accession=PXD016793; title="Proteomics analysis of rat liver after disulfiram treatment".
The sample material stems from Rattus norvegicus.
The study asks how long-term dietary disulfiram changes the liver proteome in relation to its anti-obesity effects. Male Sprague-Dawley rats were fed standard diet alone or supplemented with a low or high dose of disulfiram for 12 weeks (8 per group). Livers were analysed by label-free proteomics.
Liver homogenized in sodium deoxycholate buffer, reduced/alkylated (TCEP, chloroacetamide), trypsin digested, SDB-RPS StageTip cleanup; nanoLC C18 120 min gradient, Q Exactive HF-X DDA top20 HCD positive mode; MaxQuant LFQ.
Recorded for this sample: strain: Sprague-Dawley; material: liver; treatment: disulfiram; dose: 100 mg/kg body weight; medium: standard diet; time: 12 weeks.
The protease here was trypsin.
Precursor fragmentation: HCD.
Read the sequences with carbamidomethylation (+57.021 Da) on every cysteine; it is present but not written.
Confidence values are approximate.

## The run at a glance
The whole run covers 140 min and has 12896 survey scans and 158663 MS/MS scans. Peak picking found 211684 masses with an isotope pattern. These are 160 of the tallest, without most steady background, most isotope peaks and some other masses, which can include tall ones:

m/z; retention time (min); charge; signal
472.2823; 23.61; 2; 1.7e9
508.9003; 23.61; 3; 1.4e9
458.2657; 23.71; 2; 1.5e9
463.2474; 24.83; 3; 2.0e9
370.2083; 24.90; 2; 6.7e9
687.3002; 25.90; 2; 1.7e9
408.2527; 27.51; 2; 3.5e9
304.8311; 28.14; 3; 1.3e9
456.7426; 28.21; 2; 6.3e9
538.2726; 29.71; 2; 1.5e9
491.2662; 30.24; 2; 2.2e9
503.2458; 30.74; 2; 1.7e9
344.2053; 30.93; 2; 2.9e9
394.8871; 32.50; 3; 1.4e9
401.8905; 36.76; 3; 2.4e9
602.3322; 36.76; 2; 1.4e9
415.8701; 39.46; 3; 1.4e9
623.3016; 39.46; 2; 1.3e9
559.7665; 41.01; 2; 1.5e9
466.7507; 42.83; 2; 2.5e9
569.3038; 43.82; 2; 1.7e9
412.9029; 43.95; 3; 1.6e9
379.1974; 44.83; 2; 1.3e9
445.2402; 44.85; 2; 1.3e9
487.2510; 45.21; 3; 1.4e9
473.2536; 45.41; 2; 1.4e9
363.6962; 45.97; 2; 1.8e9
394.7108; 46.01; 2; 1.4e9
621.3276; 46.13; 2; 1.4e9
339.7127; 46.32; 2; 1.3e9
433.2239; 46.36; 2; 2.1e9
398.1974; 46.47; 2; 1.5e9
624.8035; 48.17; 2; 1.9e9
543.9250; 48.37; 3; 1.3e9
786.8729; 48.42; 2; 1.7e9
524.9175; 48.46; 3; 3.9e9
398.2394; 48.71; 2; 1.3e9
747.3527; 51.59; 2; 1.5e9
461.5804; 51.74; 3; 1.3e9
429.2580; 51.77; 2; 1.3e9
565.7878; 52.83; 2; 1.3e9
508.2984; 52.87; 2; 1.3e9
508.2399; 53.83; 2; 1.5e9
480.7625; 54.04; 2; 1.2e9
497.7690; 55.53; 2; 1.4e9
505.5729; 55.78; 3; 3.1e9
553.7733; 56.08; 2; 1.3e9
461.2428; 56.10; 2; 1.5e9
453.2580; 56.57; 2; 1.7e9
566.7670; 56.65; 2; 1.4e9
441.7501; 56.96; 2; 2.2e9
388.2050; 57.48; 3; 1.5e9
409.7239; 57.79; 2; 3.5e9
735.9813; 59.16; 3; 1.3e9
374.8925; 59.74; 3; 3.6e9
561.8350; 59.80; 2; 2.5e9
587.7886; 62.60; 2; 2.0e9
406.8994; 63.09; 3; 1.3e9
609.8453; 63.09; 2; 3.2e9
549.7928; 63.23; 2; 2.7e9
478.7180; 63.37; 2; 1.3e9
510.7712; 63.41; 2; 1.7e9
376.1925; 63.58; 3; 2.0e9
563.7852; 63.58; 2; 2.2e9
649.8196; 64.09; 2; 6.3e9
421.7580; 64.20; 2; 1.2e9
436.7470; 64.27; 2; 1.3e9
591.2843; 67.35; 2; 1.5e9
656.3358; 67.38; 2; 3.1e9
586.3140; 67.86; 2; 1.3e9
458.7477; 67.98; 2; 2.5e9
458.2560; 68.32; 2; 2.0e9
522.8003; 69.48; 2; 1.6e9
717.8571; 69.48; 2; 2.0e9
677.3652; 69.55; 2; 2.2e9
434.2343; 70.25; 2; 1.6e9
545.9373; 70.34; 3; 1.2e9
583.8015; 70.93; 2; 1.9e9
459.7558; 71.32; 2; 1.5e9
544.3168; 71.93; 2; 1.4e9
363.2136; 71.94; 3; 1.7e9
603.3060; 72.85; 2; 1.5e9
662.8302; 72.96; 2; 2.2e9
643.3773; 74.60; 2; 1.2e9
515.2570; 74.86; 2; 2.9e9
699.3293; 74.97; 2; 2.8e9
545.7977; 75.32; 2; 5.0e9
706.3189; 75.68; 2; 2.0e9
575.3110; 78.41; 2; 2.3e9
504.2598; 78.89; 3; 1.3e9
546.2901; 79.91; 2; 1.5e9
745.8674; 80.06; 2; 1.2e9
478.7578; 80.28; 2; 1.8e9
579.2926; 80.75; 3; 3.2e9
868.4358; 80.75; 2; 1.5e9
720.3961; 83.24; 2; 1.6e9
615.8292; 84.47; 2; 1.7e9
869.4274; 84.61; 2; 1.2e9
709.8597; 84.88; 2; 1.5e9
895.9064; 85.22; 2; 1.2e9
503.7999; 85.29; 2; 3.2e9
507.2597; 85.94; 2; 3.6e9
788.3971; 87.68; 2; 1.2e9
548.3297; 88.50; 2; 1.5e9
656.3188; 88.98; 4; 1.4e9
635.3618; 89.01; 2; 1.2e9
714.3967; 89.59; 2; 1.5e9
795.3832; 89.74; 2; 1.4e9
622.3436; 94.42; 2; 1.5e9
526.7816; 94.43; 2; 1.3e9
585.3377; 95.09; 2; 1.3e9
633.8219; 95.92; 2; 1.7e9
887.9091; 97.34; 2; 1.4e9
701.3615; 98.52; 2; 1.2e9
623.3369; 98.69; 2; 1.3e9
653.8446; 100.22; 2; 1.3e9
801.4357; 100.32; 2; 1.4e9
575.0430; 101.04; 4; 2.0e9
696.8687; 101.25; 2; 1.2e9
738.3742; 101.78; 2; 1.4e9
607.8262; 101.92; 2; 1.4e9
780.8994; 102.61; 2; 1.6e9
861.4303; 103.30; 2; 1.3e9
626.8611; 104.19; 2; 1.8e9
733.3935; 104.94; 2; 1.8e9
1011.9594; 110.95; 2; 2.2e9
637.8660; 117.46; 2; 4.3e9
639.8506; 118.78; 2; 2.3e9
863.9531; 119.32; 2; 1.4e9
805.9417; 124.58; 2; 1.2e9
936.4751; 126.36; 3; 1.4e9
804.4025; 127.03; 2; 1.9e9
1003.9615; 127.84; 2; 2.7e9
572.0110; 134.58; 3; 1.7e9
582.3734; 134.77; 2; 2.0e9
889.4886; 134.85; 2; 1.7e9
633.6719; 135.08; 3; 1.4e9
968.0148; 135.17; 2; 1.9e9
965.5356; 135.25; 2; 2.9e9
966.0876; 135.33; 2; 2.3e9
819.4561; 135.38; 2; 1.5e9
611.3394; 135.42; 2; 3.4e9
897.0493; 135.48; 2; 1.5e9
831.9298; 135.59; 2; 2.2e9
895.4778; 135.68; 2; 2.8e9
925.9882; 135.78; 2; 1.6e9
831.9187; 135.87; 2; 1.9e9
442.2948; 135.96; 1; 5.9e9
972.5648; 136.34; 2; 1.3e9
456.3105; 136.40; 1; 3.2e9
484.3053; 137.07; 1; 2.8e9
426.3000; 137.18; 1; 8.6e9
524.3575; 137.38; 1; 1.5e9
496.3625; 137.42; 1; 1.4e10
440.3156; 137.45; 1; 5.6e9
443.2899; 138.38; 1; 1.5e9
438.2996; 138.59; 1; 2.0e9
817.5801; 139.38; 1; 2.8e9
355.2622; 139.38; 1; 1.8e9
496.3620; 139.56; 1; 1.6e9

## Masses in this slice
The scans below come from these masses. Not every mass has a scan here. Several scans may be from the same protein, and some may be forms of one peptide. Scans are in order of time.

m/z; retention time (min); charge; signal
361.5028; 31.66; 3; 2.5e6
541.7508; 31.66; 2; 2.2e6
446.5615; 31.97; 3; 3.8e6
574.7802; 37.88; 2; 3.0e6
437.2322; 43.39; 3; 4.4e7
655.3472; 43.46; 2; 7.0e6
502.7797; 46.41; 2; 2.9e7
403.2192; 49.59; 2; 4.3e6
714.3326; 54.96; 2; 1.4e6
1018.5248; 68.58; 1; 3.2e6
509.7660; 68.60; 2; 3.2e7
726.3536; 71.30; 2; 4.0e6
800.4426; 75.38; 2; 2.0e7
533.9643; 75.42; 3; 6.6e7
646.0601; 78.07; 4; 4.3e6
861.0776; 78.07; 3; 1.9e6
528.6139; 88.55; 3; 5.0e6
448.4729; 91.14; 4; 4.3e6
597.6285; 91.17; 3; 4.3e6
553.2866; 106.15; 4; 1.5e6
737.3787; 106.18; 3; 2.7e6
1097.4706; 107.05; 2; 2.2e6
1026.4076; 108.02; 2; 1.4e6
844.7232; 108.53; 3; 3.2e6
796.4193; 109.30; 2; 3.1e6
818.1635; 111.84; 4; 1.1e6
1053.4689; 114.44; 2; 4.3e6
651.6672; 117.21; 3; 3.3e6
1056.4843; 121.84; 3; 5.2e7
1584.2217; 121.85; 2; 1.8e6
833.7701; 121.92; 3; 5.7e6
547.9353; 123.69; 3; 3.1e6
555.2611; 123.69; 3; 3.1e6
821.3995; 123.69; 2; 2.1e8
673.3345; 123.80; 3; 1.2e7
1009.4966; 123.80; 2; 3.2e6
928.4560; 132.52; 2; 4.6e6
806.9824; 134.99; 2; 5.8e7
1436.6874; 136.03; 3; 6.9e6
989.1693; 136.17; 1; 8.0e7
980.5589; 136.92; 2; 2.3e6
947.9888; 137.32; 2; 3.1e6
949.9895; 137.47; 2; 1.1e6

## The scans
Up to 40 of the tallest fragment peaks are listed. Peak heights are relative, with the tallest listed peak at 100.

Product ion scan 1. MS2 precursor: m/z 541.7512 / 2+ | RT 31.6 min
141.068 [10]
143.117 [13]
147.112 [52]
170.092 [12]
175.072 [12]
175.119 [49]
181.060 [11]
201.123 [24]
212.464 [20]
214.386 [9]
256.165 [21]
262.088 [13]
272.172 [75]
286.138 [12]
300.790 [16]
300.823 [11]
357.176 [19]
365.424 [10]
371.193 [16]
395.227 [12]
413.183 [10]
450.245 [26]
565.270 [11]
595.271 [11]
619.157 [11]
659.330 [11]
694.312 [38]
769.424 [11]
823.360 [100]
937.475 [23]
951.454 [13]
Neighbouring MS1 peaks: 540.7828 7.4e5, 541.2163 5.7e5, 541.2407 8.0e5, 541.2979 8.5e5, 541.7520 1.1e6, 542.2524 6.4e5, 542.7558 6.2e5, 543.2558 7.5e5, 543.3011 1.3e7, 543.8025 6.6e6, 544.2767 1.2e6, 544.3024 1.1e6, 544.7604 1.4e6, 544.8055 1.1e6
ID: MKEEDFQR
Certainty: 0.99
Assigned peaks:
y1 175.119
y3 450.245
y4 565.270
y5 694.312
y6 823.360
y7 951.454

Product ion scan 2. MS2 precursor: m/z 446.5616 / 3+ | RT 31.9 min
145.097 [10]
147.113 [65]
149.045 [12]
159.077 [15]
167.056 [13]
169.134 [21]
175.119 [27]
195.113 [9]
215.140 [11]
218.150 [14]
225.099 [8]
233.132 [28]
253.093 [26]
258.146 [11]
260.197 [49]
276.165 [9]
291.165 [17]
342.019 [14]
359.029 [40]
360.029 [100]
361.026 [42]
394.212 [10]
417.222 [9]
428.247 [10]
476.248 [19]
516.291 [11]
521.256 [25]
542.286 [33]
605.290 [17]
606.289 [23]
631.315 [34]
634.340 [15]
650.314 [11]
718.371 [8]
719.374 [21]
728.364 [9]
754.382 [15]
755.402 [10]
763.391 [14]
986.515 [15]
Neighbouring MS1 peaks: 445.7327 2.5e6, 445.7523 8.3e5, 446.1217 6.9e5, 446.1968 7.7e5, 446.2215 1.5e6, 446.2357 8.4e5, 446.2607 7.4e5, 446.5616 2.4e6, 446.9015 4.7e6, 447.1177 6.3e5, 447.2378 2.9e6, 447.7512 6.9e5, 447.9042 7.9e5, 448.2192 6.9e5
ID: DHKPPELTEGSK
Certainty: 0.99
Assigned peaks:
y1 147.113
y3 291.165
y5 521.256
y6 634.340
b2 253.093
a2 225.099

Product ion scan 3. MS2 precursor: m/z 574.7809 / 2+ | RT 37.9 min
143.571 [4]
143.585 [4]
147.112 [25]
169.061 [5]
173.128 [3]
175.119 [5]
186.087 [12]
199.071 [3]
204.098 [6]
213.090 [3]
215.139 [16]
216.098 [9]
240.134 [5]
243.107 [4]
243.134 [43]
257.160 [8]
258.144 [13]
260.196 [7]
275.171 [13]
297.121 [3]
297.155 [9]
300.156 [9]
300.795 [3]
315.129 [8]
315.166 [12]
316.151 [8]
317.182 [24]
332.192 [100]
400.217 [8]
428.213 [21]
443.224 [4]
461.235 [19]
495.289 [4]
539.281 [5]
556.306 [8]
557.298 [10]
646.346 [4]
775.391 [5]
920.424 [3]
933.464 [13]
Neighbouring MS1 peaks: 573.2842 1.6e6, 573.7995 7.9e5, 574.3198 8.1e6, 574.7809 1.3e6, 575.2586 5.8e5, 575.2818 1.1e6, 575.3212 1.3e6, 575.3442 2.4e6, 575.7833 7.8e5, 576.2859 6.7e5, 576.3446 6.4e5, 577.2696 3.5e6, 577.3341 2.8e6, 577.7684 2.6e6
ID: SQSAEAASELR
Certainty: 0.90
Assigned peaks:
y1 175.119
y6 646.346
y7 775.391
y9 933.464
b2 216.098
y3-NH3 400.217
y5-H2O 557.298
y6-NH3^2+ 315.166
b2-NH3 199.071

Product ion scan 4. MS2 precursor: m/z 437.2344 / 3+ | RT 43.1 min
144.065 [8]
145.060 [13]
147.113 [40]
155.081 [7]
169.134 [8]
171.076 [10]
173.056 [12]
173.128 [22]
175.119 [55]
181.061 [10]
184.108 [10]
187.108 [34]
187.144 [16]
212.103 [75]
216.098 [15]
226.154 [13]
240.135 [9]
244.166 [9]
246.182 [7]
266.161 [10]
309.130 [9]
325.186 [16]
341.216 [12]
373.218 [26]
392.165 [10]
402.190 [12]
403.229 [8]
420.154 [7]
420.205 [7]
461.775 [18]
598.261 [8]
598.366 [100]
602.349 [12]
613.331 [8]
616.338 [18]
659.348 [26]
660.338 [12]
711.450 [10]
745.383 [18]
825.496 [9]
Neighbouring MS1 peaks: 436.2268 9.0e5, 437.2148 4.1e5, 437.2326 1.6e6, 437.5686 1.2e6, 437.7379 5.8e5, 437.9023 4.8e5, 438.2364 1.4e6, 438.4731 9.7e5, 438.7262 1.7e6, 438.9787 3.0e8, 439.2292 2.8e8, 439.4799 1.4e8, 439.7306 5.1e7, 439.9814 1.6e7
ID: GDTNPNIPKPTR
Certainty: 0.99
Assigned peaks:
y1 175.119
y3 373.218
y5 598.366
y6 711.450
y7 825.496
y8^2+ 461.775
b2 173.056
a2 145.060
int(PNI) 325.186

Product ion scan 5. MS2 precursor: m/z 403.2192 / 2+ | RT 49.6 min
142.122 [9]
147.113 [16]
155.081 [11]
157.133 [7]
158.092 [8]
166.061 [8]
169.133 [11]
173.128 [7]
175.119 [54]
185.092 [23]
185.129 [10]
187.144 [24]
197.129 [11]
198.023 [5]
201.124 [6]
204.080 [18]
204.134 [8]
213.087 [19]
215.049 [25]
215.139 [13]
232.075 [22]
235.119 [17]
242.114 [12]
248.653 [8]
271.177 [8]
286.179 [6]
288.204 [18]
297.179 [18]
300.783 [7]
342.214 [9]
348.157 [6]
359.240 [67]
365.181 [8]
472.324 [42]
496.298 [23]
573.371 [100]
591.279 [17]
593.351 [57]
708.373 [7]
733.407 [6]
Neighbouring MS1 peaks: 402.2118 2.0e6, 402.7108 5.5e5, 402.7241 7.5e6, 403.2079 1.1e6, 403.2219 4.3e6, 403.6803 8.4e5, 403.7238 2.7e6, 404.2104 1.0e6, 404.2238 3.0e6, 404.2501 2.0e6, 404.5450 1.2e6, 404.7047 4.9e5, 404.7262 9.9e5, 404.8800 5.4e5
ID: unknown

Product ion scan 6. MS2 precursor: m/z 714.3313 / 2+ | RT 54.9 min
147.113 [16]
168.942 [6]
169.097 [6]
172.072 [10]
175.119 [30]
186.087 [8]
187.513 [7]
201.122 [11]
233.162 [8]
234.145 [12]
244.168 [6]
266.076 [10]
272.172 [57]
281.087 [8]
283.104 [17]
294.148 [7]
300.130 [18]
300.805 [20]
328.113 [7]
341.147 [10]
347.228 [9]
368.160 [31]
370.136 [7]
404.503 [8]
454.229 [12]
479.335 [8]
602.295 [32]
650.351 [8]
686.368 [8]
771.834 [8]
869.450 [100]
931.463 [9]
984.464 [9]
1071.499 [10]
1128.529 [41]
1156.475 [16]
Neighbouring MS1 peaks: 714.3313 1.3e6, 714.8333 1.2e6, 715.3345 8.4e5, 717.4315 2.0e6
ID: NGQGSDPAVTYYR
Certainty: 0.99
Assigned peaks:
y1 175.119
y4 602.295
y7 869.450
y8 984.464
y9 1071.499
y10 1128.529
b2 172.072
b3 300.130
b3-NH3 283.104
int(PA) 169.097
int(GQ) 186.087
int(VT) 201.122

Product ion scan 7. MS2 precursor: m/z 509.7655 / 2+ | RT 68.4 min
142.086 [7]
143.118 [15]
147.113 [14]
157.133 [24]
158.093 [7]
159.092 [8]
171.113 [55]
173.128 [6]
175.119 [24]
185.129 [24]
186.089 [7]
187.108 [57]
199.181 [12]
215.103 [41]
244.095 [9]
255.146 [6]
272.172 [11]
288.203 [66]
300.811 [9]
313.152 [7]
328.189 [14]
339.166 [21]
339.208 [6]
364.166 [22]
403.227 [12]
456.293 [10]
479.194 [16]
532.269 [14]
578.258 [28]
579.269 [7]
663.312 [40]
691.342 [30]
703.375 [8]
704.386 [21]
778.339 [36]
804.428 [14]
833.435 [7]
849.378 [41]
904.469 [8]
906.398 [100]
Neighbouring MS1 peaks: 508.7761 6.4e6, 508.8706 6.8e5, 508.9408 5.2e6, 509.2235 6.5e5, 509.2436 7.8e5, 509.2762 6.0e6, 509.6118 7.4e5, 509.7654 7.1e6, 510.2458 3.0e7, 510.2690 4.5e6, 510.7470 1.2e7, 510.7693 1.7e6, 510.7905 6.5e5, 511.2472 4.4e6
ID: DVIIVDCGK
Certainty: 0.99
Assigned peaks:
y1 147.113
y3 364.166
y4 479.194
y5 578.258
y6 691.342
y7 804.428
b2 215.103
b3 328.189
a2 187.108
Probably co-isolated: LGADMEDLR, charge 2, m/z 510.25; its peaks: b2 171.113, y1 175.119, y2 288.203, y3 403.227, y4 532.269, y5 663.312, y6 778.339, y7 849.378, y8 906.398

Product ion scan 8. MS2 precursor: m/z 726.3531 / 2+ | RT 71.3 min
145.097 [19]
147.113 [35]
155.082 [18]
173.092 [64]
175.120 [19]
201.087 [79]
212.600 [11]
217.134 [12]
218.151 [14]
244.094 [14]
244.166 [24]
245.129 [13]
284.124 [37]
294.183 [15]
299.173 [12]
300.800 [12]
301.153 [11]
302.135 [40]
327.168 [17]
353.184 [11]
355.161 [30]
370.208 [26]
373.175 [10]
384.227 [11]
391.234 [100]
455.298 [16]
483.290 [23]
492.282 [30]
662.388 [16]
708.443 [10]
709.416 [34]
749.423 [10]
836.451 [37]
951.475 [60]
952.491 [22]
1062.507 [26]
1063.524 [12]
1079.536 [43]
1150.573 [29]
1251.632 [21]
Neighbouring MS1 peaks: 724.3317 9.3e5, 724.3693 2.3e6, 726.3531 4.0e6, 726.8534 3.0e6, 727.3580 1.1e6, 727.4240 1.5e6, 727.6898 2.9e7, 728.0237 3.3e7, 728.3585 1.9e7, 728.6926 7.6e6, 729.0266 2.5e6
ID: AETAQDSSGLTPFK
Certainty: 0.99
Assigned peaks:
y1 147.113
y2 294.183
y3 391.234
y4 492.282
y6 662.388
y7 749.423
y8 836.451
y9 951.475
y10 1079.536
y11 1150.573
y12 1251.632
b2 201.087
b3 302.135
b4 373.175
y10-NH3 1062.507
b3-H2O 284.124
b4-H2O 355.161
a2 173.092
int(PF-CO) 217.134
int(QD) 244.094
int(PF) 245.129
int(TAQ) 301.153

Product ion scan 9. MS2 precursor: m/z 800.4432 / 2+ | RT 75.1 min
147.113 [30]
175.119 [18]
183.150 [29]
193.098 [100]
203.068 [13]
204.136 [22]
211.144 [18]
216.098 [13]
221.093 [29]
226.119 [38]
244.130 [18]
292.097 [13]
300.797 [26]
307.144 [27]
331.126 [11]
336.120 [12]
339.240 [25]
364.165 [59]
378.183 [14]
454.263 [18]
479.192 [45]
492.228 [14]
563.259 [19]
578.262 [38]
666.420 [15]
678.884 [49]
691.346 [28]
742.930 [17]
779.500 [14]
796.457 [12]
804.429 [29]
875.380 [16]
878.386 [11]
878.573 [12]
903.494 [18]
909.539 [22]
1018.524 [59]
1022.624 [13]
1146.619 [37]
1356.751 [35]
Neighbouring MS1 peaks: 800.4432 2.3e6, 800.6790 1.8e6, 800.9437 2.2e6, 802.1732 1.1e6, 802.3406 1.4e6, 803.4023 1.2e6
Against scan 7, this peptide measures about 581.36 Da heavier. Recurring here: that scan's y1, y3, y4, y5, y6 and y7. Shifted by that mass: scan 7's b2 to 796.457 (b7 here), b3 to 909.539 (b8 here).
ID: DKPLKDVIIVDCGK
Certainty: 0.99
Assigned peaks:
y1 147.113
y2 204.136
y3 364.165
y4 479.192
y5 578.262
y6 691.346
y7 804.429
y8 903.494
y9 1018.524
y10 1146.619
y12 1356.751
y12^2+ 678.884
y13^2+ 742.930
b2 244.130
b4 454.263
b7 796.457
b8 909.539
b9 1022.624
b2-H2O 226.119
int(PL-CO) 183.150
int(PL) 211.144
int(KPL) 339.240
int(PLKDVI) 666.420
Probably co-isolated: GYDSAGVGLDGGNDKDWEANACK, charge 3, m/z 800.34; its peaks: b2 221.093, y2 307.144, b3 336.120, y3 378.183, y4 492.228, y5 563.259, y7 878.386

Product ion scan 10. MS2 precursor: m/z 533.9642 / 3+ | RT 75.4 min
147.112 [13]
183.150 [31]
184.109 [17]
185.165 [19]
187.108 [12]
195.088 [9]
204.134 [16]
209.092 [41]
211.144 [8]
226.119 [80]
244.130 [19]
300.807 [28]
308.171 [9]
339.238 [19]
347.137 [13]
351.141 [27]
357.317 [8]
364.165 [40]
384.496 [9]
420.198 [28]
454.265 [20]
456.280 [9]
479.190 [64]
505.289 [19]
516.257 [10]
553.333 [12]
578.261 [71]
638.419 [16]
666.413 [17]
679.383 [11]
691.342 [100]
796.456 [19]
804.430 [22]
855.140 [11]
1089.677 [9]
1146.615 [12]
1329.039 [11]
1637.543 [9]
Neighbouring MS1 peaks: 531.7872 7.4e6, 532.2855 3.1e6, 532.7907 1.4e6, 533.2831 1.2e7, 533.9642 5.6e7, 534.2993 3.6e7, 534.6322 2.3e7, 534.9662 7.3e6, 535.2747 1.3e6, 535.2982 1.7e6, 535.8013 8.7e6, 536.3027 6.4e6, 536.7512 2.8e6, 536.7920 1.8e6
Same neutral mass as scan 9, at another charge and at about the same time. The peaks in common include that scan's y1, y2, y3, y4, y5, y6, y7 and y10.
ID: DKPLKDVIIVDCGK
Certainty: 0.99
Assigned peaks:
y1 147.112
y2 204.134
y3 364.165
y4 479.190
y5 578.261
y6 691.342
y7 804.430
y10 1146.615
b2 244.130
b4 454.265
b7 796.456
y2-NH3 187.108
y3-NH3 347.137
b2-H2O 226.119
b6-H2O 679.383
int(PL-CO) 183.150
int(PL) 211.144
int(KPL) 339.238
int(LKDV) 456.280
int(PLKDV) 553.333
int(PLKDVI) 666.413

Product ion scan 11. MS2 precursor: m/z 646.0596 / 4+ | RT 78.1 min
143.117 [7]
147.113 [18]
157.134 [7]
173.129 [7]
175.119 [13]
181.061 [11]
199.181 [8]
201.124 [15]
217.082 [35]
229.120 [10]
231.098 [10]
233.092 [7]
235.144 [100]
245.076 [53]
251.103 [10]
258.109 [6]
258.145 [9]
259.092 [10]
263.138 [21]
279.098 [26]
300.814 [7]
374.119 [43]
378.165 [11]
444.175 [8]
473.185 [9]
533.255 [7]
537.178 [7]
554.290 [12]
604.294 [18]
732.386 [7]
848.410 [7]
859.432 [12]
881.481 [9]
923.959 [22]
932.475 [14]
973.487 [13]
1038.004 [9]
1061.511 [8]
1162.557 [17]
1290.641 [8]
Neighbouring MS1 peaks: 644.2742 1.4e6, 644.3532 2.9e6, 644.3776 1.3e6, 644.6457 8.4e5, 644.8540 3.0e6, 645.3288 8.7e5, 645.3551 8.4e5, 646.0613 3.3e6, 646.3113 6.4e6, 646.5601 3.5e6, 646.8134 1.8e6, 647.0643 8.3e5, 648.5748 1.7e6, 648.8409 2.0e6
ID: VYDEEVEDQALKTEAEKAEQEK
Certainty: 0.99
Assigned peaks:
y1 147.113
y4 533.255
y5 604.294
y6 732.386
y8 932.475
y9 1061.511
y10 1162.557
y11 1290.641
y15^2+ 859.432
y16^2+ 923.959
y17^2+ 973.487
y18^2+ 1038.004
b2 263.138
b3 378.165
y2-H2O 258.145
a2 235.144
int(DE-CO) 217.082
int(TE) 231.098
int(DE) 245.076
int(YD-CO) 251.103
int(EQ) 258.109
int(EE) 259.092
int(YD) 279.098
int(DEE) 374.119
int(EDQA) 444.175
int(DEEV) 473.185
int(YDEE) 537.178

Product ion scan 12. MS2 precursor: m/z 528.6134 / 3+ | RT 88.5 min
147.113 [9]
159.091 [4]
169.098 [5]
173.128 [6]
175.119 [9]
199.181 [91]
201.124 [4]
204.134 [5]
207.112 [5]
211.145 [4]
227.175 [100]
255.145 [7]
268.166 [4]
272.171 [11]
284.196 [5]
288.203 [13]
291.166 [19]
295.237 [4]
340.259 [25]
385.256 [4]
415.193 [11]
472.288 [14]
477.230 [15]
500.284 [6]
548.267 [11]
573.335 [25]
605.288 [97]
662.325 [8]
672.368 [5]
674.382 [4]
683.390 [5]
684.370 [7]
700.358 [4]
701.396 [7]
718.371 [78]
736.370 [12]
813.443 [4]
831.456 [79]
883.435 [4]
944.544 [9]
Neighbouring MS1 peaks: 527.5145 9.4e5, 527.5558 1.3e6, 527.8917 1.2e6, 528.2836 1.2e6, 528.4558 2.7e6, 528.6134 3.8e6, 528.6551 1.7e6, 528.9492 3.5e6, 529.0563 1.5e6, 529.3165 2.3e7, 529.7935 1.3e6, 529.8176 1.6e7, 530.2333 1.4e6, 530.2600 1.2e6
ID: KPM(+15.99)LYSFQTSLPR
Certainty: 0.70
Assigned peaks:
y1 175.119
y2 272.171
y3 385.256
y4 472.288
y5 573.335
y6 701.396
b6 736.370
b7 883.435
y2-NH3 255.145
y6-H2O 683.390
y6-NH3 684.370
b6-CH4SO 672.368
b9-NH3^2+ 548.267

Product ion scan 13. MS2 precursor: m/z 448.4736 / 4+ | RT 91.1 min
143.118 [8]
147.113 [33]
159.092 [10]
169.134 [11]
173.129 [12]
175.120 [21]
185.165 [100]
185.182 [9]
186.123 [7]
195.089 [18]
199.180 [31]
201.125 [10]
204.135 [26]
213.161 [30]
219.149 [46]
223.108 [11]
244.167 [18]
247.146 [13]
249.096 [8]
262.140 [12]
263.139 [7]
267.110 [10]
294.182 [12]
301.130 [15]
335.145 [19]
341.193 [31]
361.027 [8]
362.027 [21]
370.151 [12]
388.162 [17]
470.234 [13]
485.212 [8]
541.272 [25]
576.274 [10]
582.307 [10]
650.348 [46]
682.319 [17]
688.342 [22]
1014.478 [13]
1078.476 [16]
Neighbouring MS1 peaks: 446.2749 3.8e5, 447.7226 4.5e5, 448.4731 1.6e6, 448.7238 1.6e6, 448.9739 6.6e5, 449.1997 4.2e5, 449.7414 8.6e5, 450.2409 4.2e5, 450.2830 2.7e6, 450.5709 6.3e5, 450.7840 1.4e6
ID: VLLSYHGWM(+15.99)FAEHGK
Certainty: 0.99
Assigned peaks:
y1 147.113
y2 204.135
y3 341.193
y4 470.234
y5 541.272
y6 688.342
y9 1078.476
b2 213.161
y2-H2O 186.123
y9-CH4SO 1014.478
a2 185.165
int(LS-CO) 173.129
int(HG) 195.089
int(LS) 201.125
int(EH-H2O) 249.096
int(EH) 267.110
int(YH) 301.130
int(SYH-H2O) 370.151
int(SYH) 388.162
int(FAEH) 485.212
Imm-W 159.092

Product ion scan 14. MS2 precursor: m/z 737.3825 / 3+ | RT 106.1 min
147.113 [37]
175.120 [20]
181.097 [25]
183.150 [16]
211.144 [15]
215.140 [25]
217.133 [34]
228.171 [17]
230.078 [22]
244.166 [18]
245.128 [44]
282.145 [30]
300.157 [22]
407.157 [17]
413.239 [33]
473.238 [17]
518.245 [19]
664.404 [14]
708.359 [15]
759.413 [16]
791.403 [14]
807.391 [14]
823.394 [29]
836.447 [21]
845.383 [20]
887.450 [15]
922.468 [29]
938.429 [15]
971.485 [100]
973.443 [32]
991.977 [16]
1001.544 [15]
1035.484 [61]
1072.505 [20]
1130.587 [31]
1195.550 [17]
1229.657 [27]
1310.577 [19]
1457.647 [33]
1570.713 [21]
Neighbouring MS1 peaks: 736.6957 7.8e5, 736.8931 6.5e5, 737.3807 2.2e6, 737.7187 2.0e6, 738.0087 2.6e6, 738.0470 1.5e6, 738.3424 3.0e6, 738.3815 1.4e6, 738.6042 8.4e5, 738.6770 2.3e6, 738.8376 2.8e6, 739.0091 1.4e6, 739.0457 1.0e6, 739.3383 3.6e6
ID: VKPTTIIFDDDEGDLFKEK
Certainty: 0.99
Assigned peaks:
y1 147.113
y5 664.404
y7 836.447
y10 1195.550
y11 1310.577
y12 1457.647
y13 1570.713
y17^2+ 991.977
b2 228.171
b2-NH3 211.144
int(PTT-H2O) 282.145
int(PTT) 300.157
int(PTTI) 413.239

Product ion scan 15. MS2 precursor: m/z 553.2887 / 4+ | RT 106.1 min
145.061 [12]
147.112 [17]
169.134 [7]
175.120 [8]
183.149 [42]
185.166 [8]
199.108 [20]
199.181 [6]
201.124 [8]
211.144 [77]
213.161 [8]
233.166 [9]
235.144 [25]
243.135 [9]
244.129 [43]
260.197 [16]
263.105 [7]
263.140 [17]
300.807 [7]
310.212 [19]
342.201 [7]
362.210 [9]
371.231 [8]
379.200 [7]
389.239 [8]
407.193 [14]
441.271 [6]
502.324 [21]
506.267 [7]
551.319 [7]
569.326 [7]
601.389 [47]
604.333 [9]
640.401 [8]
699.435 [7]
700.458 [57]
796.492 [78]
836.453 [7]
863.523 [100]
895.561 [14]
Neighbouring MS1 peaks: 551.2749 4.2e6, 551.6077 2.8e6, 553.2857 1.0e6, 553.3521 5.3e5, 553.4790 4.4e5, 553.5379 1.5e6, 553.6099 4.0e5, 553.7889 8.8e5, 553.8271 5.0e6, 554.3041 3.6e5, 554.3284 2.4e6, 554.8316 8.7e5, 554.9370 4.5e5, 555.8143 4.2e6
ID: VKPTTIIFDDDEGDLFKEK
Certainty: 0.60
Assigned peaks:
y1 147.112
y4 551.319
y7 836.453
b6 640.401
b2-NH3 211.144
Probably co-isolated: SGVYVVIEIK, charge 2, m/z 553.83; its peaks: b2 145.061, b3 244.129, y2 260.197, y3 389.239, b4 407.193, y4 502.324, y5 601.389, y6 700.458, y7 863.523

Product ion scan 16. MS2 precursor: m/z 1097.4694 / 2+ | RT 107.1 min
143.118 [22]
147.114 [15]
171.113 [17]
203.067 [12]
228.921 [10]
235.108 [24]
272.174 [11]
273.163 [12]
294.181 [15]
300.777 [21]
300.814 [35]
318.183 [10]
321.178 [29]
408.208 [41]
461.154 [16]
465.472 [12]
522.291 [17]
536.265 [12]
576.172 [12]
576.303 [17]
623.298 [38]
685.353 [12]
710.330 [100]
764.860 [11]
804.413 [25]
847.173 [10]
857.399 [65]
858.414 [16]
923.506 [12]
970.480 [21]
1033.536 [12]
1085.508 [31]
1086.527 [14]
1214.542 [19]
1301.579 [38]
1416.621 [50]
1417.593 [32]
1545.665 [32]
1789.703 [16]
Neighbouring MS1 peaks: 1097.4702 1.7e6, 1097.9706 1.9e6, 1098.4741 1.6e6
ID: GLFSDEEDSEDLFSSQSSSK
Certainty: 0.99
Assigned peaks:
y1 147.114
y3 321.178
y4 408.208
y5 536.265
y6 623.298
y7 710.330
y8 857.399
y9 970.480
y10 1085.508
y11 1214.542
y12 1301.579
y13 1416.621
y14 1545.665
y16 1789.703
b2 171.113
b3 318.183
a2 143.118
int(SD) 203.067
int(FS) 235.108
int(SDEE) 461.154

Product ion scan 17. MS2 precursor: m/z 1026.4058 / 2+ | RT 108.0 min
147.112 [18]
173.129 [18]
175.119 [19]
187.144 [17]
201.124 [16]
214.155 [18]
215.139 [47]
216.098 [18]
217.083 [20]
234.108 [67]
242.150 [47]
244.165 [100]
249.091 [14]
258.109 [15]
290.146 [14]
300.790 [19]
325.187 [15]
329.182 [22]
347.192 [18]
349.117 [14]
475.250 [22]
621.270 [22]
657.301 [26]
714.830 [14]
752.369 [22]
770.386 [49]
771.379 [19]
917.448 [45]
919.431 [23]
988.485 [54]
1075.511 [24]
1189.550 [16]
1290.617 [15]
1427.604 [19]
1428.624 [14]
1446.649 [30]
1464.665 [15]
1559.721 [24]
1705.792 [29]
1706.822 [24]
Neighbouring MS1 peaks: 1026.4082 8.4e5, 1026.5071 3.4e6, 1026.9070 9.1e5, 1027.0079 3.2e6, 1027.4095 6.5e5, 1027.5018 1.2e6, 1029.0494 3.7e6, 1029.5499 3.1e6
ID: SCTM(+15.99)ESCNFVQAMMDPK
Certainty: 0.90
Assigned peaks:
y1 147.112
y2 244.165
y5 621.270
y8 919.431
y12 1427.604
b3 349.117

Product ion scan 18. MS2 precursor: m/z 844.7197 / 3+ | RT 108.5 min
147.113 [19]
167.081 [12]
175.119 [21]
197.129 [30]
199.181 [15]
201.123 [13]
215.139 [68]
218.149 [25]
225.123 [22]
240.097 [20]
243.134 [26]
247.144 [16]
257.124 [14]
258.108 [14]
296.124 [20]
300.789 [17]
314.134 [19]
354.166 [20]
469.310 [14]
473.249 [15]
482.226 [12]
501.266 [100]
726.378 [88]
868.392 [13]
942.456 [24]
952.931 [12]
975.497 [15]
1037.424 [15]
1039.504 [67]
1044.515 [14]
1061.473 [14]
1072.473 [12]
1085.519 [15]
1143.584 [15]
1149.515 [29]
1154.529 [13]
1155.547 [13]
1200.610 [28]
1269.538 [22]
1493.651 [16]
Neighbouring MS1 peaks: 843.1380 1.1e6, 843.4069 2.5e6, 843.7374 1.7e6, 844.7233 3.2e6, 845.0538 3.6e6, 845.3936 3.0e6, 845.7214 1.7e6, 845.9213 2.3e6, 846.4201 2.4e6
ID: none found

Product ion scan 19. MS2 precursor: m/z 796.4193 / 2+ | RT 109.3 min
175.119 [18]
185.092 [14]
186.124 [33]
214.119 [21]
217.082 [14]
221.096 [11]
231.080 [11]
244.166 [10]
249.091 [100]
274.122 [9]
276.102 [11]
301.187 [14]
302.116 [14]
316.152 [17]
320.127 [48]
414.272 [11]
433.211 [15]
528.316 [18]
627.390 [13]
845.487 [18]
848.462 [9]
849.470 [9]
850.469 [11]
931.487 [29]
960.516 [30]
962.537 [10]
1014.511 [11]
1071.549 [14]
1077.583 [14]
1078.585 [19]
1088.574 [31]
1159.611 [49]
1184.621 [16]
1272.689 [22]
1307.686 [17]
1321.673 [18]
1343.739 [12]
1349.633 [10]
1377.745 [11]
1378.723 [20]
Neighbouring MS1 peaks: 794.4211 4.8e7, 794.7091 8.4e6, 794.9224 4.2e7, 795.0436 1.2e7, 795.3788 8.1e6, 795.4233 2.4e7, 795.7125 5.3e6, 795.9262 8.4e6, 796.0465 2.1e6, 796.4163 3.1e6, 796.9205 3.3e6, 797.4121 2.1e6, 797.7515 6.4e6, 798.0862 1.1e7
ID: M(+15.99)TALAQDFAVNLGPK
Certainty: 0.90
Assigned peaks:
y2 244.166
y3 301.187
y4 414.272
y5 528.316
y8 845.487
y9 960.516
y10 1088.574
y11 1159.611
y12 1272.689
y13 1343.739
b2 249.091
b3 320.127
b4 433.211
y10-NH3 1071.549
b2-CH4SO 185.092
b2-H2O 231.080
b3-H2O 302.116
a2 221.096
int(VN-CO) 186.124
int(VN) 214.119

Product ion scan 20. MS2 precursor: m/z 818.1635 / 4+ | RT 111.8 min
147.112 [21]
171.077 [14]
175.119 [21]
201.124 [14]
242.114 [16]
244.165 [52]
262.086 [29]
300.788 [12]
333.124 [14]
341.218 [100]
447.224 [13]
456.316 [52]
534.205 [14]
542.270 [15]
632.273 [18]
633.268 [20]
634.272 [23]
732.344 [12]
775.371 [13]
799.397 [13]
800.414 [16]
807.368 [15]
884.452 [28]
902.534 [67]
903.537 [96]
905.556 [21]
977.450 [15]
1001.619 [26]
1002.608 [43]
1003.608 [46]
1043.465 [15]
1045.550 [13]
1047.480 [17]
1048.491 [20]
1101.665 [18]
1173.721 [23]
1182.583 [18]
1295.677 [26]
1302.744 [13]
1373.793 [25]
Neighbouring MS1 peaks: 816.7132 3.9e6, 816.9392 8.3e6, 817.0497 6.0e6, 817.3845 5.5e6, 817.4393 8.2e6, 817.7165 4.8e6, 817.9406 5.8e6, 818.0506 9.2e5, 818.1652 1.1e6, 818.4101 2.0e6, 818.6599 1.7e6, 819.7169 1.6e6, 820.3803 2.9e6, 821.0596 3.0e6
ID: RVEELGDLAQAHIQHLSEAAGEDDHFLIR
Certainty: 0.60
Assigned peaks:
y1 175.119
b7 799.397
y9-H2O^2+ 542.270
Probably co-isolated: TCAEAVVPSYVPIVK, charge 2, m/z 816.94; its peaks: y1 147.112, b2 262.086, b3 333.124, y4 456.316, b6 632.273, y8 902.534

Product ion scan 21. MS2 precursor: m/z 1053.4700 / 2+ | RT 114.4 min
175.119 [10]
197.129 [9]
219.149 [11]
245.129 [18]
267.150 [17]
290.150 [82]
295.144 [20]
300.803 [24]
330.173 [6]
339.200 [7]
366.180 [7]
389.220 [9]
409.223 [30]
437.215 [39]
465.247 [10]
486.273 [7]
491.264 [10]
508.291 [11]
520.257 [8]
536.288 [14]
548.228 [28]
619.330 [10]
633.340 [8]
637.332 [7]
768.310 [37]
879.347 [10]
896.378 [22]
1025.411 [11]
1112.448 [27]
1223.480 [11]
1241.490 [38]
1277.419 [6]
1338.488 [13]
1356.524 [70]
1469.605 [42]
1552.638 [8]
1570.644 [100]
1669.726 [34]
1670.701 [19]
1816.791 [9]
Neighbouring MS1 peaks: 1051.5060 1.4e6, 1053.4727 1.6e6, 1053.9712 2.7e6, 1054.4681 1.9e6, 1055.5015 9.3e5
ID: AAFFVTLDESEQGYREED
Certainty: 0.99
Assigned peaks:
y4 548.228
y6 768.310
y7 896.378
y8 1025.411
y9 1112.448
y10 1241.490
y11 1356.524
y12 1469.605
y13 1570.644
y14 1669.726
y15 1816.791
b3 290.150
b4 437.215
b5 536.288
b6 637.332
y7-NH3 879.347
y10-H2O 1223.480
y11-H2O 1338.488
y13-H2O 1552.638
b6-H2O 619.330
a4 409.223
a5 508.291
int(FF-CO) 267.150
int(FF) 295.144
int(AFF) 366.180
int(AFFV) 465.247

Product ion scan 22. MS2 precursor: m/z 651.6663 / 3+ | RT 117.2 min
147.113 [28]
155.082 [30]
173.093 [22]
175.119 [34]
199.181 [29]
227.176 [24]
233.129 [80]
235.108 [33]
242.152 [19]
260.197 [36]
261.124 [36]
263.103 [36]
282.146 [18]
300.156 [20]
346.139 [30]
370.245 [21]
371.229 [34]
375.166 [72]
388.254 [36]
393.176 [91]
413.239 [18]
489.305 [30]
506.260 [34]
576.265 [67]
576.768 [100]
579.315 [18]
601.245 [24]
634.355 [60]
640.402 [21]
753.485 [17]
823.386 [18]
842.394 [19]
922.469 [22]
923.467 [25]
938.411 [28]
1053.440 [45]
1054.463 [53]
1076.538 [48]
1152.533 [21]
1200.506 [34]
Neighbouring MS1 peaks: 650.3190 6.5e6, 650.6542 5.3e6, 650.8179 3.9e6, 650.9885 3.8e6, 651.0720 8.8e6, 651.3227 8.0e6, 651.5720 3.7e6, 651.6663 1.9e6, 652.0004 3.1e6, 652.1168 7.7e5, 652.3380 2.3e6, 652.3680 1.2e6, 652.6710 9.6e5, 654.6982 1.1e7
Against scan 14, this peptide measures about 257.15 Da lighter. Recurring here: that scan's y1. Moved by the same mass: that scan's y10 to 938.411 (y8 here), y11 to 1053.440 (y9 here), y12 to 1200.506 (y10 here).
ID: VKPTTIIFDDDEGDLFK
Certainty: 0.90
Assigned peaks:
y1 147.113
y5 579.315
y7 823.386
y8 938.411
y9 1053.440
y10 1200.506
b6 640.402
b7 753.485

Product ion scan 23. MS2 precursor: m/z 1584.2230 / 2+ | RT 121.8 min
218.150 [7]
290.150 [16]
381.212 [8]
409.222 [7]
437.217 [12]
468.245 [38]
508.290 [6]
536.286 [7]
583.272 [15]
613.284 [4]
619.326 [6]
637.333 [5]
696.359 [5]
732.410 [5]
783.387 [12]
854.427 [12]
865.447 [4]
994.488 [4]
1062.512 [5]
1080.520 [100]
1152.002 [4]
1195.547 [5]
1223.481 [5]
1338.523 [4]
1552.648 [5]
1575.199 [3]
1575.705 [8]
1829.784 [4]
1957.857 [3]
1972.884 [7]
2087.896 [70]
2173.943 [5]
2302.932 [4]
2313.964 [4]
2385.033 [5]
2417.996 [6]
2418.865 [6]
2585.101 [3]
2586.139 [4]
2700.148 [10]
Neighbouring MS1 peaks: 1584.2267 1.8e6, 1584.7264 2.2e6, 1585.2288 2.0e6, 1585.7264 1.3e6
Compared with scan 21, the neutral mass is about 1061.51 Da heavier. Shared peaks include that scan's b3, b4, b5 and b6. Moved by the same mass: scan 21's y7 to 1957.857 (y17 here), y9 to 2173.943 (y19 here), y11 to 2417.996 (y21 here).
ID: AAFFVTLDESEQGYREEDPEASIDSYAK
Certainty: 0.99
Assigned peaks:
y2 218.150
y3 381.212
y4 468.245
y5 583.272
y6 696.359
y7 783.387
y8 854.427
y10 1080.520
y11 1195.547
y17 1957.857
y19 2173.943
y20^2+ 1152.002
y21 2417.996
b3 290.150
b4 437.217
b5 536.286
b6 637.333
b8 865.447
b9 994.488
b17 1972.884
b18 2087.896
b21 2385.033
y10-H2O 1062.512
b6-H2O 619.326
b7-H2O 732.410
a4 409.222
a5 508.290
p-H2O^2+ 1575.199
p-NH3^2+ 1575.705
int(PEASID) 613.284

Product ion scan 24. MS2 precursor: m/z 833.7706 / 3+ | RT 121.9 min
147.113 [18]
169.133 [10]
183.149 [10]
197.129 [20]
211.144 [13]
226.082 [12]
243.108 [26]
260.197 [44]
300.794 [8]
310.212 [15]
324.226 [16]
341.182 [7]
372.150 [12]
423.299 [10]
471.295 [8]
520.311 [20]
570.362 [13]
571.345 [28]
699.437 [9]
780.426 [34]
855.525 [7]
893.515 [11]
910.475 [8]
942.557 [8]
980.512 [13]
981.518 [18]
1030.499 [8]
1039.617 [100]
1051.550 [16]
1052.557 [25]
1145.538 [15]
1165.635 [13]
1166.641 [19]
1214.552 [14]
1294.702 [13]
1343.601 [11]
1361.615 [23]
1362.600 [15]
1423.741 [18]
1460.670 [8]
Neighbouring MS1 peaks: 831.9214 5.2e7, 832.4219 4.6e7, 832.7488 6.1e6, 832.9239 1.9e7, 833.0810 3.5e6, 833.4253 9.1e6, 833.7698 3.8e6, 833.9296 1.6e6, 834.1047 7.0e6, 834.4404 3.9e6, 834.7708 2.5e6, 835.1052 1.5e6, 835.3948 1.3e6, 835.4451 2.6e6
ID: VPLLFSDEEDSEVPSGVKPVDLK
Certainty: 0.98
Assigned peaks:
y1 147.113
y2 260.197
y5 571.345
y6 699.437
y8 855.525
y9 942.557
y10 1039.617
y10^2+ 520.311
b2 197.129
b3 310.212
b4 423.299
b5 570.362
b9 1030.499
b10 1145.538
b12 1361.615
b13 1460.670
b11-H2O 1214.552
b12-H2O 1343.601
a2 169.133
int(PL-CO) 183.149
int(PL) 211.144
int(PLL) 324.226
int(VPSG) 341.182
int(PLLF) 471.295

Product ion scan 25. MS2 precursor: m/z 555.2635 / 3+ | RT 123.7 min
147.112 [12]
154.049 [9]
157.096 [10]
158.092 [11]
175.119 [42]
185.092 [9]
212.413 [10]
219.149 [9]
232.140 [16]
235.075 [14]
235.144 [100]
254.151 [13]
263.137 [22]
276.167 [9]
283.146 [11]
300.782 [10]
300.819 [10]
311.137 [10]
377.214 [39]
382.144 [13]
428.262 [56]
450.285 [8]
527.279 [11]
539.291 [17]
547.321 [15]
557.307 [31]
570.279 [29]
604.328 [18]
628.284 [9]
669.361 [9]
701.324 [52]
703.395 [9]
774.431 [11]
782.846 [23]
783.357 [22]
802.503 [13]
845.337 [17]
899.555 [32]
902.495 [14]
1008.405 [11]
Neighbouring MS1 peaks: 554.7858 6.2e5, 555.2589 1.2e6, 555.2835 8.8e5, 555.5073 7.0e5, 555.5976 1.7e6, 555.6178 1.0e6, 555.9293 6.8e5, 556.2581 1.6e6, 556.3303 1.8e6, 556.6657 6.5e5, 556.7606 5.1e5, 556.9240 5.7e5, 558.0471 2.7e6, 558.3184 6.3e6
ID: VYFDFQIGDEPVGR with a sodium ion in place of a proton (+21.982 Da); the site is not settled
Certainty: 0.40
Assigned peaks:
y1 175.119
y2 232.140
y4 428.262
y5 557.307
y12^2+ 701.324
y13^2+ 782.846
b2 263.137
y1-NH3 158.092
y5-H2O 539.291
a2 235.144
int(VG) 157.096
int(PVG) 254.151
int(YF-CO) 283.146
int(YF) 311.137

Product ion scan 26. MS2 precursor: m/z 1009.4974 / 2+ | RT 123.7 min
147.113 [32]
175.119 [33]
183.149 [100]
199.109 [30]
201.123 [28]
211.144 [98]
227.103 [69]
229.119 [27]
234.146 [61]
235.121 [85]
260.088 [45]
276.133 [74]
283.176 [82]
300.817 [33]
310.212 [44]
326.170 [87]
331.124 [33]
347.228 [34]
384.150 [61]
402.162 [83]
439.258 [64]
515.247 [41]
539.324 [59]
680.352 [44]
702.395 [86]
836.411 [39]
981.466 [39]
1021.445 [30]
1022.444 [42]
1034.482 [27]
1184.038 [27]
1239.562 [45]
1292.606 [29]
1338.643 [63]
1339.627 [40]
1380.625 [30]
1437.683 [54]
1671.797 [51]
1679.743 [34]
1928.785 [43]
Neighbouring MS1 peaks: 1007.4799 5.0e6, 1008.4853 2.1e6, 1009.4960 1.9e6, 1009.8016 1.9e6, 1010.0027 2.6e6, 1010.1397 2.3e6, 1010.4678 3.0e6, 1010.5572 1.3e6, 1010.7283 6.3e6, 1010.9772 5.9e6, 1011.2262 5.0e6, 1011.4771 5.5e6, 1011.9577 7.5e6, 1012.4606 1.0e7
ID: AFGAPHVVEDEIDQYLSK
Certainty: 0.99
Assigned peaks:
y1 147.113
y2 234.146
y3 347.228
y10 1239.562
y11 1338.643
y12 1437.683
y14^2+ 836.411
b3 276.133
b7 680.352
b13 1380.625
b15 1671.797

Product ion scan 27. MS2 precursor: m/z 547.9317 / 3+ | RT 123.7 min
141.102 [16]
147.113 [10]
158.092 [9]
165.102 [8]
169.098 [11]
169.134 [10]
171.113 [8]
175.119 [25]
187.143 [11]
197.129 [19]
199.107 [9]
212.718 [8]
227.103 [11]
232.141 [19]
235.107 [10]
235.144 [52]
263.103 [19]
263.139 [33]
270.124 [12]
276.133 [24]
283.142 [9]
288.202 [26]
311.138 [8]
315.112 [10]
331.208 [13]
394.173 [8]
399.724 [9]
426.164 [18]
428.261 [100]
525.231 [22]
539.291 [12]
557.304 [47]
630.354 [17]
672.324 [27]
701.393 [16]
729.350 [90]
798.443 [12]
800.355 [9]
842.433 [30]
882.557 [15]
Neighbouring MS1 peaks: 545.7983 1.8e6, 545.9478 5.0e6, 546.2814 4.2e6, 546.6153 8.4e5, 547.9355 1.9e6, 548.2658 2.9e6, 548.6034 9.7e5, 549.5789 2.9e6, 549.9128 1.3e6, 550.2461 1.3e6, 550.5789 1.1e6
ID: VYFDFQIGDEPVGR
Certainty: 0.90
Assigned peaks:
y1 175.119
y2 232.141
y3 331.208
y4 428.261
y5 557.304
y6 672.324
y7 729.350
y8 842.433
b2 263.139
b4 525.231
b6 800.355
y1-NH3 158.092
y5-H2O 539.291
a2 235.144
int(PV-CO) 169.134
int(IG) 171.113
int(PV) 197.129
int(EP-CO) 199.107
int(EP) 227.103
int(FD-CO) 235.107
int(FD) 263.103
int(FQ) 276.133
int(YF-CO) 283.142
int(YF) 311.138
int(YFD) 426.164

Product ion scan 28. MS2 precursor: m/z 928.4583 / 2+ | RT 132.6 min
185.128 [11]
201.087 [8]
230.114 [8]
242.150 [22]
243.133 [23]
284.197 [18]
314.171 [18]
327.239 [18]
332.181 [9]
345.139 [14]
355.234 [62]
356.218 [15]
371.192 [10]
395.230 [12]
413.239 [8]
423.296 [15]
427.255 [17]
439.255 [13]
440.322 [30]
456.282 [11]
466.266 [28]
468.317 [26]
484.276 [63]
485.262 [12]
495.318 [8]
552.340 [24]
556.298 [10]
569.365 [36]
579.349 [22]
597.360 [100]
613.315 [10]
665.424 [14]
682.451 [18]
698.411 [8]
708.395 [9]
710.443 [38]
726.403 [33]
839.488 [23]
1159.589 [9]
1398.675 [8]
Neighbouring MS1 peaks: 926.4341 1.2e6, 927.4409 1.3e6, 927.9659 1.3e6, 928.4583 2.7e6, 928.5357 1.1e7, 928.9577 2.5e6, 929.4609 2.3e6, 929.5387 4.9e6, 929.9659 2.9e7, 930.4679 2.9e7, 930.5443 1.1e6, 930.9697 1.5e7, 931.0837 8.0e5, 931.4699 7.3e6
ID: TQDIFEDDIFATEAIK
Certainty: 0.60
Assigned peaks:
y12 1398.675
b2 230.114
b3 345.139

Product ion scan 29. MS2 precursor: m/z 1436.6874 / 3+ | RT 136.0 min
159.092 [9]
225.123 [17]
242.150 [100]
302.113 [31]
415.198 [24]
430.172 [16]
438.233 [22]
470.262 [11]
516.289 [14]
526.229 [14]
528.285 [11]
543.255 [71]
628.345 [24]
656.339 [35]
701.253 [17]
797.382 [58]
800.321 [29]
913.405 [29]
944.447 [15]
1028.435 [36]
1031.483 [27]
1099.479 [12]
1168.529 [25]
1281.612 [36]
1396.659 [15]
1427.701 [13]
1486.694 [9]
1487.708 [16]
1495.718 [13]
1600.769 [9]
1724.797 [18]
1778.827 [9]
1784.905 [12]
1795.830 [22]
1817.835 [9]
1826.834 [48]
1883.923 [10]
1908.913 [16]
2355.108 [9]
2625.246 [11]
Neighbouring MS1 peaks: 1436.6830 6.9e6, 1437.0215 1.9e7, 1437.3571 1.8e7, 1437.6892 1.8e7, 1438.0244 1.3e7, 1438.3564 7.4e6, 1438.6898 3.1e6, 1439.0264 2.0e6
ID: LQWDIPGECQEVIDASLSSASLLANDVDLHSFPFDSFGK
Certainty: 0.90
Assigned peaks:
y4 438.233
y7 797.382
y8 944.447
y9 1031.483
y10 1168.529
y11 1281.612
y12 1396.659
y13 1495.718
y15 1724.797
y16 1795.830
y17 1908.913
y25 2625.246
y34^2+ 1826.834
b2 242.150
b4 543.255
b5 656.339
b9 1099.479
y16-NH3 1778.827
y34-H2O^2+ 1817.835
b2-NH3 225.123
b4-NH3 526.229
a5 628.345
int(WD) 302.113
int(WDI) 415.198
int(QWD) 430.172
int(QEVI) 470.262
int(PGECQE) 701.253
Imm-W 159.092

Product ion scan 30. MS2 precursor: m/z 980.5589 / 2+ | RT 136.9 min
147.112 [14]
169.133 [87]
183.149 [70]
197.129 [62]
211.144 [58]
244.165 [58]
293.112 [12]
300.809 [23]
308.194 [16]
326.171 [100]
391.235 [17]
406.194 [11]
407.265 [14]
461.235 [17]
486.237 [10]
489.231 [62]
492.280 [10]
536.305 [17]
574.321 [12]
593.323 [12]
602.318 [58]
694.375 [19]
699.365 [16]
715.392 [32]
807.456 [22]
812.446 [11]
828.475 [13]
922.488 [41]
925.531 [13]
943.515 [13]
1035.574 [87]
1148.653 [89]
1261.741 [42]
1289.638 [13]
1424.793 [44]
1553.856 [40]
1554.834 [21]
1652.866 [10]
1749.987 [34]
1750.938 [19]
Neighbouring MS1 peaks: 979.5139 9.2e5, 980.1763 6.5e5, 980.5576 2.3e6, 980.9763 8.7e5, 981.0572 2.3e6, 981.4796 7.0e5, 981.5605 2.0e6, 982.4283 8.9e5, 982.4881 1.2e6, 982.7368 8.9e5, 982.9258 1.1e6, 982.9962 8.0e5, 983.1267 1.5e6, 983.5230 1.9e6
ID: PLPVEYLIIDITTTFPK
Certainty: 0.99
Assigned peaks:
y1 147.112
y2 244.165
y3 391.235
y4 492.280
y5 593.323
y6 694.375
y7 807.456
y8 922.488
y9 1035.574
y10 1148.653
y11 1261.741
y12 1424.793
y13 1553.856
y15 1749.987
b2 211.144
b3 308.194
b4 407.265
b5 536.305
b6 699.365
b7 812.446
b8 925.531
a2 183.149
int(PV-CO) 169.133
int(PV) 197.129
int(EY) 293.112
int(PVE) 326.171
int(EYL) 406.194
int(PVEY) 489.231
int(PVEYL) 602.318

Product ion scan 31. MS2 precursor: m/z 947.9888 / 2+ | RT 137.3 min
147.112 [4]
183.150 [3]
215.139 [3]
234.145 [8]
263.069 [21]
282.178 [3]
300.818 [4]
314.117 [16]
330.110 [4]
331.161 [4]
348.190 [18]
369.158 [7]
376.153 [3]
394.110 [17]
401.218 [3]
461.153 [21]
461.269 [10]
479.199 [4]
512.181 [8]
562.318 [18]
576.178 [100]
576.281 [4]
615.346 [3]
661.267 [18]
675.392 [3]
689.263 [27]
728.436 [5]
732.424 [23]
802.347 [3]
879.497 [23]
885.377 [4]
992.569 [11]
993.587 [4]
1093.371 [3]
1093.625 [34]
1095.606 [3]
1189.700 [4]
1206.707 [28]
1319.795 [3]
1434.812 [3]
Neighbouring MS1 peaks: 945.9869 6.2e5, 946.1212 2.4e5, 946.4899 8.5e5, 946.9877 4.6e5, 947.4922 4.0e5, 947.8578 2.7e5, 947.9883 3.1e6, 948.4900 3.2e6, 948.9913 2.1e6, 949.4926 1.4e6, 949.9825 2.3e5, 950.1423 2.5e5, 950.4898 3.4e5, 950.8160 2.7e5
ID: (-17.03)-QAMM(+15.99)DIITLFGLTINSK
Certainty: 0.55
Not ruled out: (-17.03)-QAM(+15.99)MDIITLFGLTINSK - 0.45
These differ only in where the modification sits.
Assigned peaks under the best match:
y1 147.112
y2 234.145
y3 348.190
y4 461.269
y5 562.318
y7 732.424
y8 879.497
y9 992.569
y10 1093.625
y11 1206.707
y12 1319.795
y13 1434.812
b3 314.117
b4 461.153
b5 576.178
b6 689.263
b7 802.347
y3-NH3 331.161
b5-CH4SO 512.181
b8-H2O 885.377
a6 661.267
int(IT) 215.139
int(M(+15.99)D) 263.069
int(M(+15.99)DI) 376.153
int(MM(+15.99)D) 394.110

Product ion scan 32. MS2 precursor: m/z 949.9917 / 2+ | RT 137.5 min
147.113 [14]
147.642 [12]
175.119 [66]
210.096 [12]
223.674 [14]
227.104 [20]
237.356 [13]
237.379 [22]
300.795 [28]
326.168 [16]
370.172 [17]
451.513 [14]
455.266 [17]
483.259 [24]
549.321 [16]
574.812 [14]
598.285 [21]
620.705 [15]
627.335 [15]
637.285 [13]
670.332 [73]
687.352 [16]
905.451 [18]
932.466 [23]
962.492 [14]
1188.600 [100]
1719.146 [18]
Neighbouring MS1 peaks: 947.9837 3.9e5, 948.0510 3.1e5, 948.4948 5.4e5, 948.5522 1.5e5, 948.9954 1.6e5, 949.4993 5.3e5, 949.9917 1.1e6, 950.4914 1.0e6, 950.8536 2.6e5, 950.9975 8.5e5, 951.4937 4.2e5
ID: no confident match

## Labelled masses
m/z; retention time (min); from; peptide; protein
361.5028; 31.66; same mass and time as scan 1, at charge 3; MKEEDFQR; Cpt1a
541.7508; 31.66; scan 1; MKEEDFQR; Cpt1a
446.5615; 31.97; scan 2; DHKPPELTEGSK; Washc2
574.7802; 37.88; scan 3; SQSAEAASELR; a variant or close relative of Washc2
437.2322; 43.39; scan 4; GDTNPNIPKPTR; Cpt1a
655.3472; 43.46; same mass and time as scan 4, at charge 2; GDTNPNIPKPTR; Cpt1a
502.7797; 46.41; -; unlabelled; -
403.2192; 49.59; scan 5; unlabelled; -
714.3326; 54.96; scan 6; NGQGSDPAVTYYR; Cyb5b
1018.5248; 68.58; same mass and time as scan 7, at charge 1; DVIIVDCGK; Ppib
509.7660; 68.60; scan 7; DVIIVDCGK; Ppib
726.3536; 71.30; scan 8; AETAQDSSGLTPFK; Washc2
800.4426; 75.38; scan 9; DKPLKDVIIVDCGK; Ppib
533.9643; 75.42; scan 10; DKPLKDVIIVDCGK; Ppib
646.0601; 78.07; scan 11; VYDEEVEDQALKTEAEKAEQEK; Washc2
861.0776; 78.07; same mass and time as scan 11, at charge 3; VYDEEVEDQALKTEAEKAEQEK; Washc2
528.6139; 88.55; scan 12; KPM(+15.99)LYSFQTSLPR (uncertain); Cpt1a, if the peptide is right
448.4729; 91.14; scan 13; VLLSYHGWM(+15.99)FAEHGK; Cpt1a
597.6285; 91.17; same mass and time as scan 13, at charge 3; VLLSYHGWM(+15.99)FAEHGK; Cpt1a
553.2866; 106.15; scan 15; VKPTTIIFDDDEGDLFKEK (uncertain); Washc2, if the peptide is right
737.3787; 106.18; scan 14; VKPTTIIFDDDEGDLFKEK; Washc2
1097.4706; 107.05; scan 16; GLFSDEEDSEDLFSSQSSSK; Washc2
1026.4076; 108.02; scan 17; SCTM(+15.99)ESCNFVQAMMDPK; Cpt1a
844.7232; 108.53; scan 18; unlabelled; -
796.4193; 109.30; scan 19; M(+15.99)TALAQDFAVNLGPK; Cpt1a
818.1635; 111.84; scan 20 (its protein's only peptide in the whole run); RVEELGDLAQAHIQHLSEAAGEDDHFLIR (uncertain); Rimoc1, if the peptide is right (rests on one peptide)
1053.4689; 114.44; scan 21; AAFFVTLDESEQGYREED; Cpt1a
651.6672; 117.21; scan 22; VKPTTIIFDDDEGDLFK; Washc2
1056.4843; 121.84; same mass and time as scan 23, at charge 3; AAFFVTLDESEQGYREEDPEASIDSYAK; Cpt1a
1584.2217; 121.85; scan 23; AAFFVTLDESEQGYREEDPEASIDSYAK; Cpt1a
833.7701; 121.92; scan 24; VPLLFSDEEDSEVPSGVKPVDLK; Washc2
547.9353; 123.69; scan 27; VYFDFQIGDEPVGR; Ppib
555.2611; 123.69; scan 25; VYFDFQIGDEPVGR, carrying a sodium ion in place of a proton (+21.982 Da) at an undetermined site (only a guess); Ppib, if the peptide is right
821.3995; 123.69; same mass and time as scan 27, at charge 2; VYFDFQIGDEPVGR; Ppib
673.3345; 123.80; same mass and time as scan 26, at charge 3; AFGAPHVVEDEIDQYLSK; Nploc4
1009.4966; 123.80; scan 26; AFGAPHVVEDEIDQYLSK; Nploc4
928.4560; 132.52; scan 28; TQDIFEDDIFATEAIK (uncertain); Washc2, if the peptide is right
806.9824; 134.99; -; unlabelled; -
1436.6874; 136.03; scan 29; LQWDIPGECQEVIDASLSSASLLANDVDLHSFPFDSFGK; Cpt1a
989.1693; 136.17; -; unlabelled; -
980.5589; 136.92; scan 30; PLPVEYLIIDITTTFPK; Nploc4
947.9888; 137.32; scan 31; (-17.03)-QAMM(+15.99)DIITLFGLTINSK (site uncertain); Cpt1a
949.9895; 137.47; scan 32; unlabelled; -

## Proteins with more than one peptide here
- Scans 1, 4, 13, 17, 19, 21, 23, 29 and 31: 9 peptides of Carnitine O-palmitoyltransferase 1, liver isoform (Cpt1a, P32198). These scans cover residues 128-142, 194-216, 414-441, 506-556, 607-623 and 756-772 of its 773 residues. Scan 12 may belong here too.
- Scans 2, 3, 8, 11, 14, 16, 22 and 24: 8 peptides of WASH complex subunit 2 (Washc2, Q80X08) or of its close relatives. Scans 15 and 28 may belong here too.
- Scans 7, 9, 10 and 27: 3 peptides of Peptidyl-prolyl cis-trans isomerase B (Ppib, P24368). These scans cover residues 46-59 and 191-204 of its 216 residues. Scan 25 may belong here too.
- Scans 26 and 30: 2 peptides of Nuclear protein localization protein 4 homolog (Nploc4, Q9ES54). These scans cover residues 99-116 and 442-458 of its 608 residues.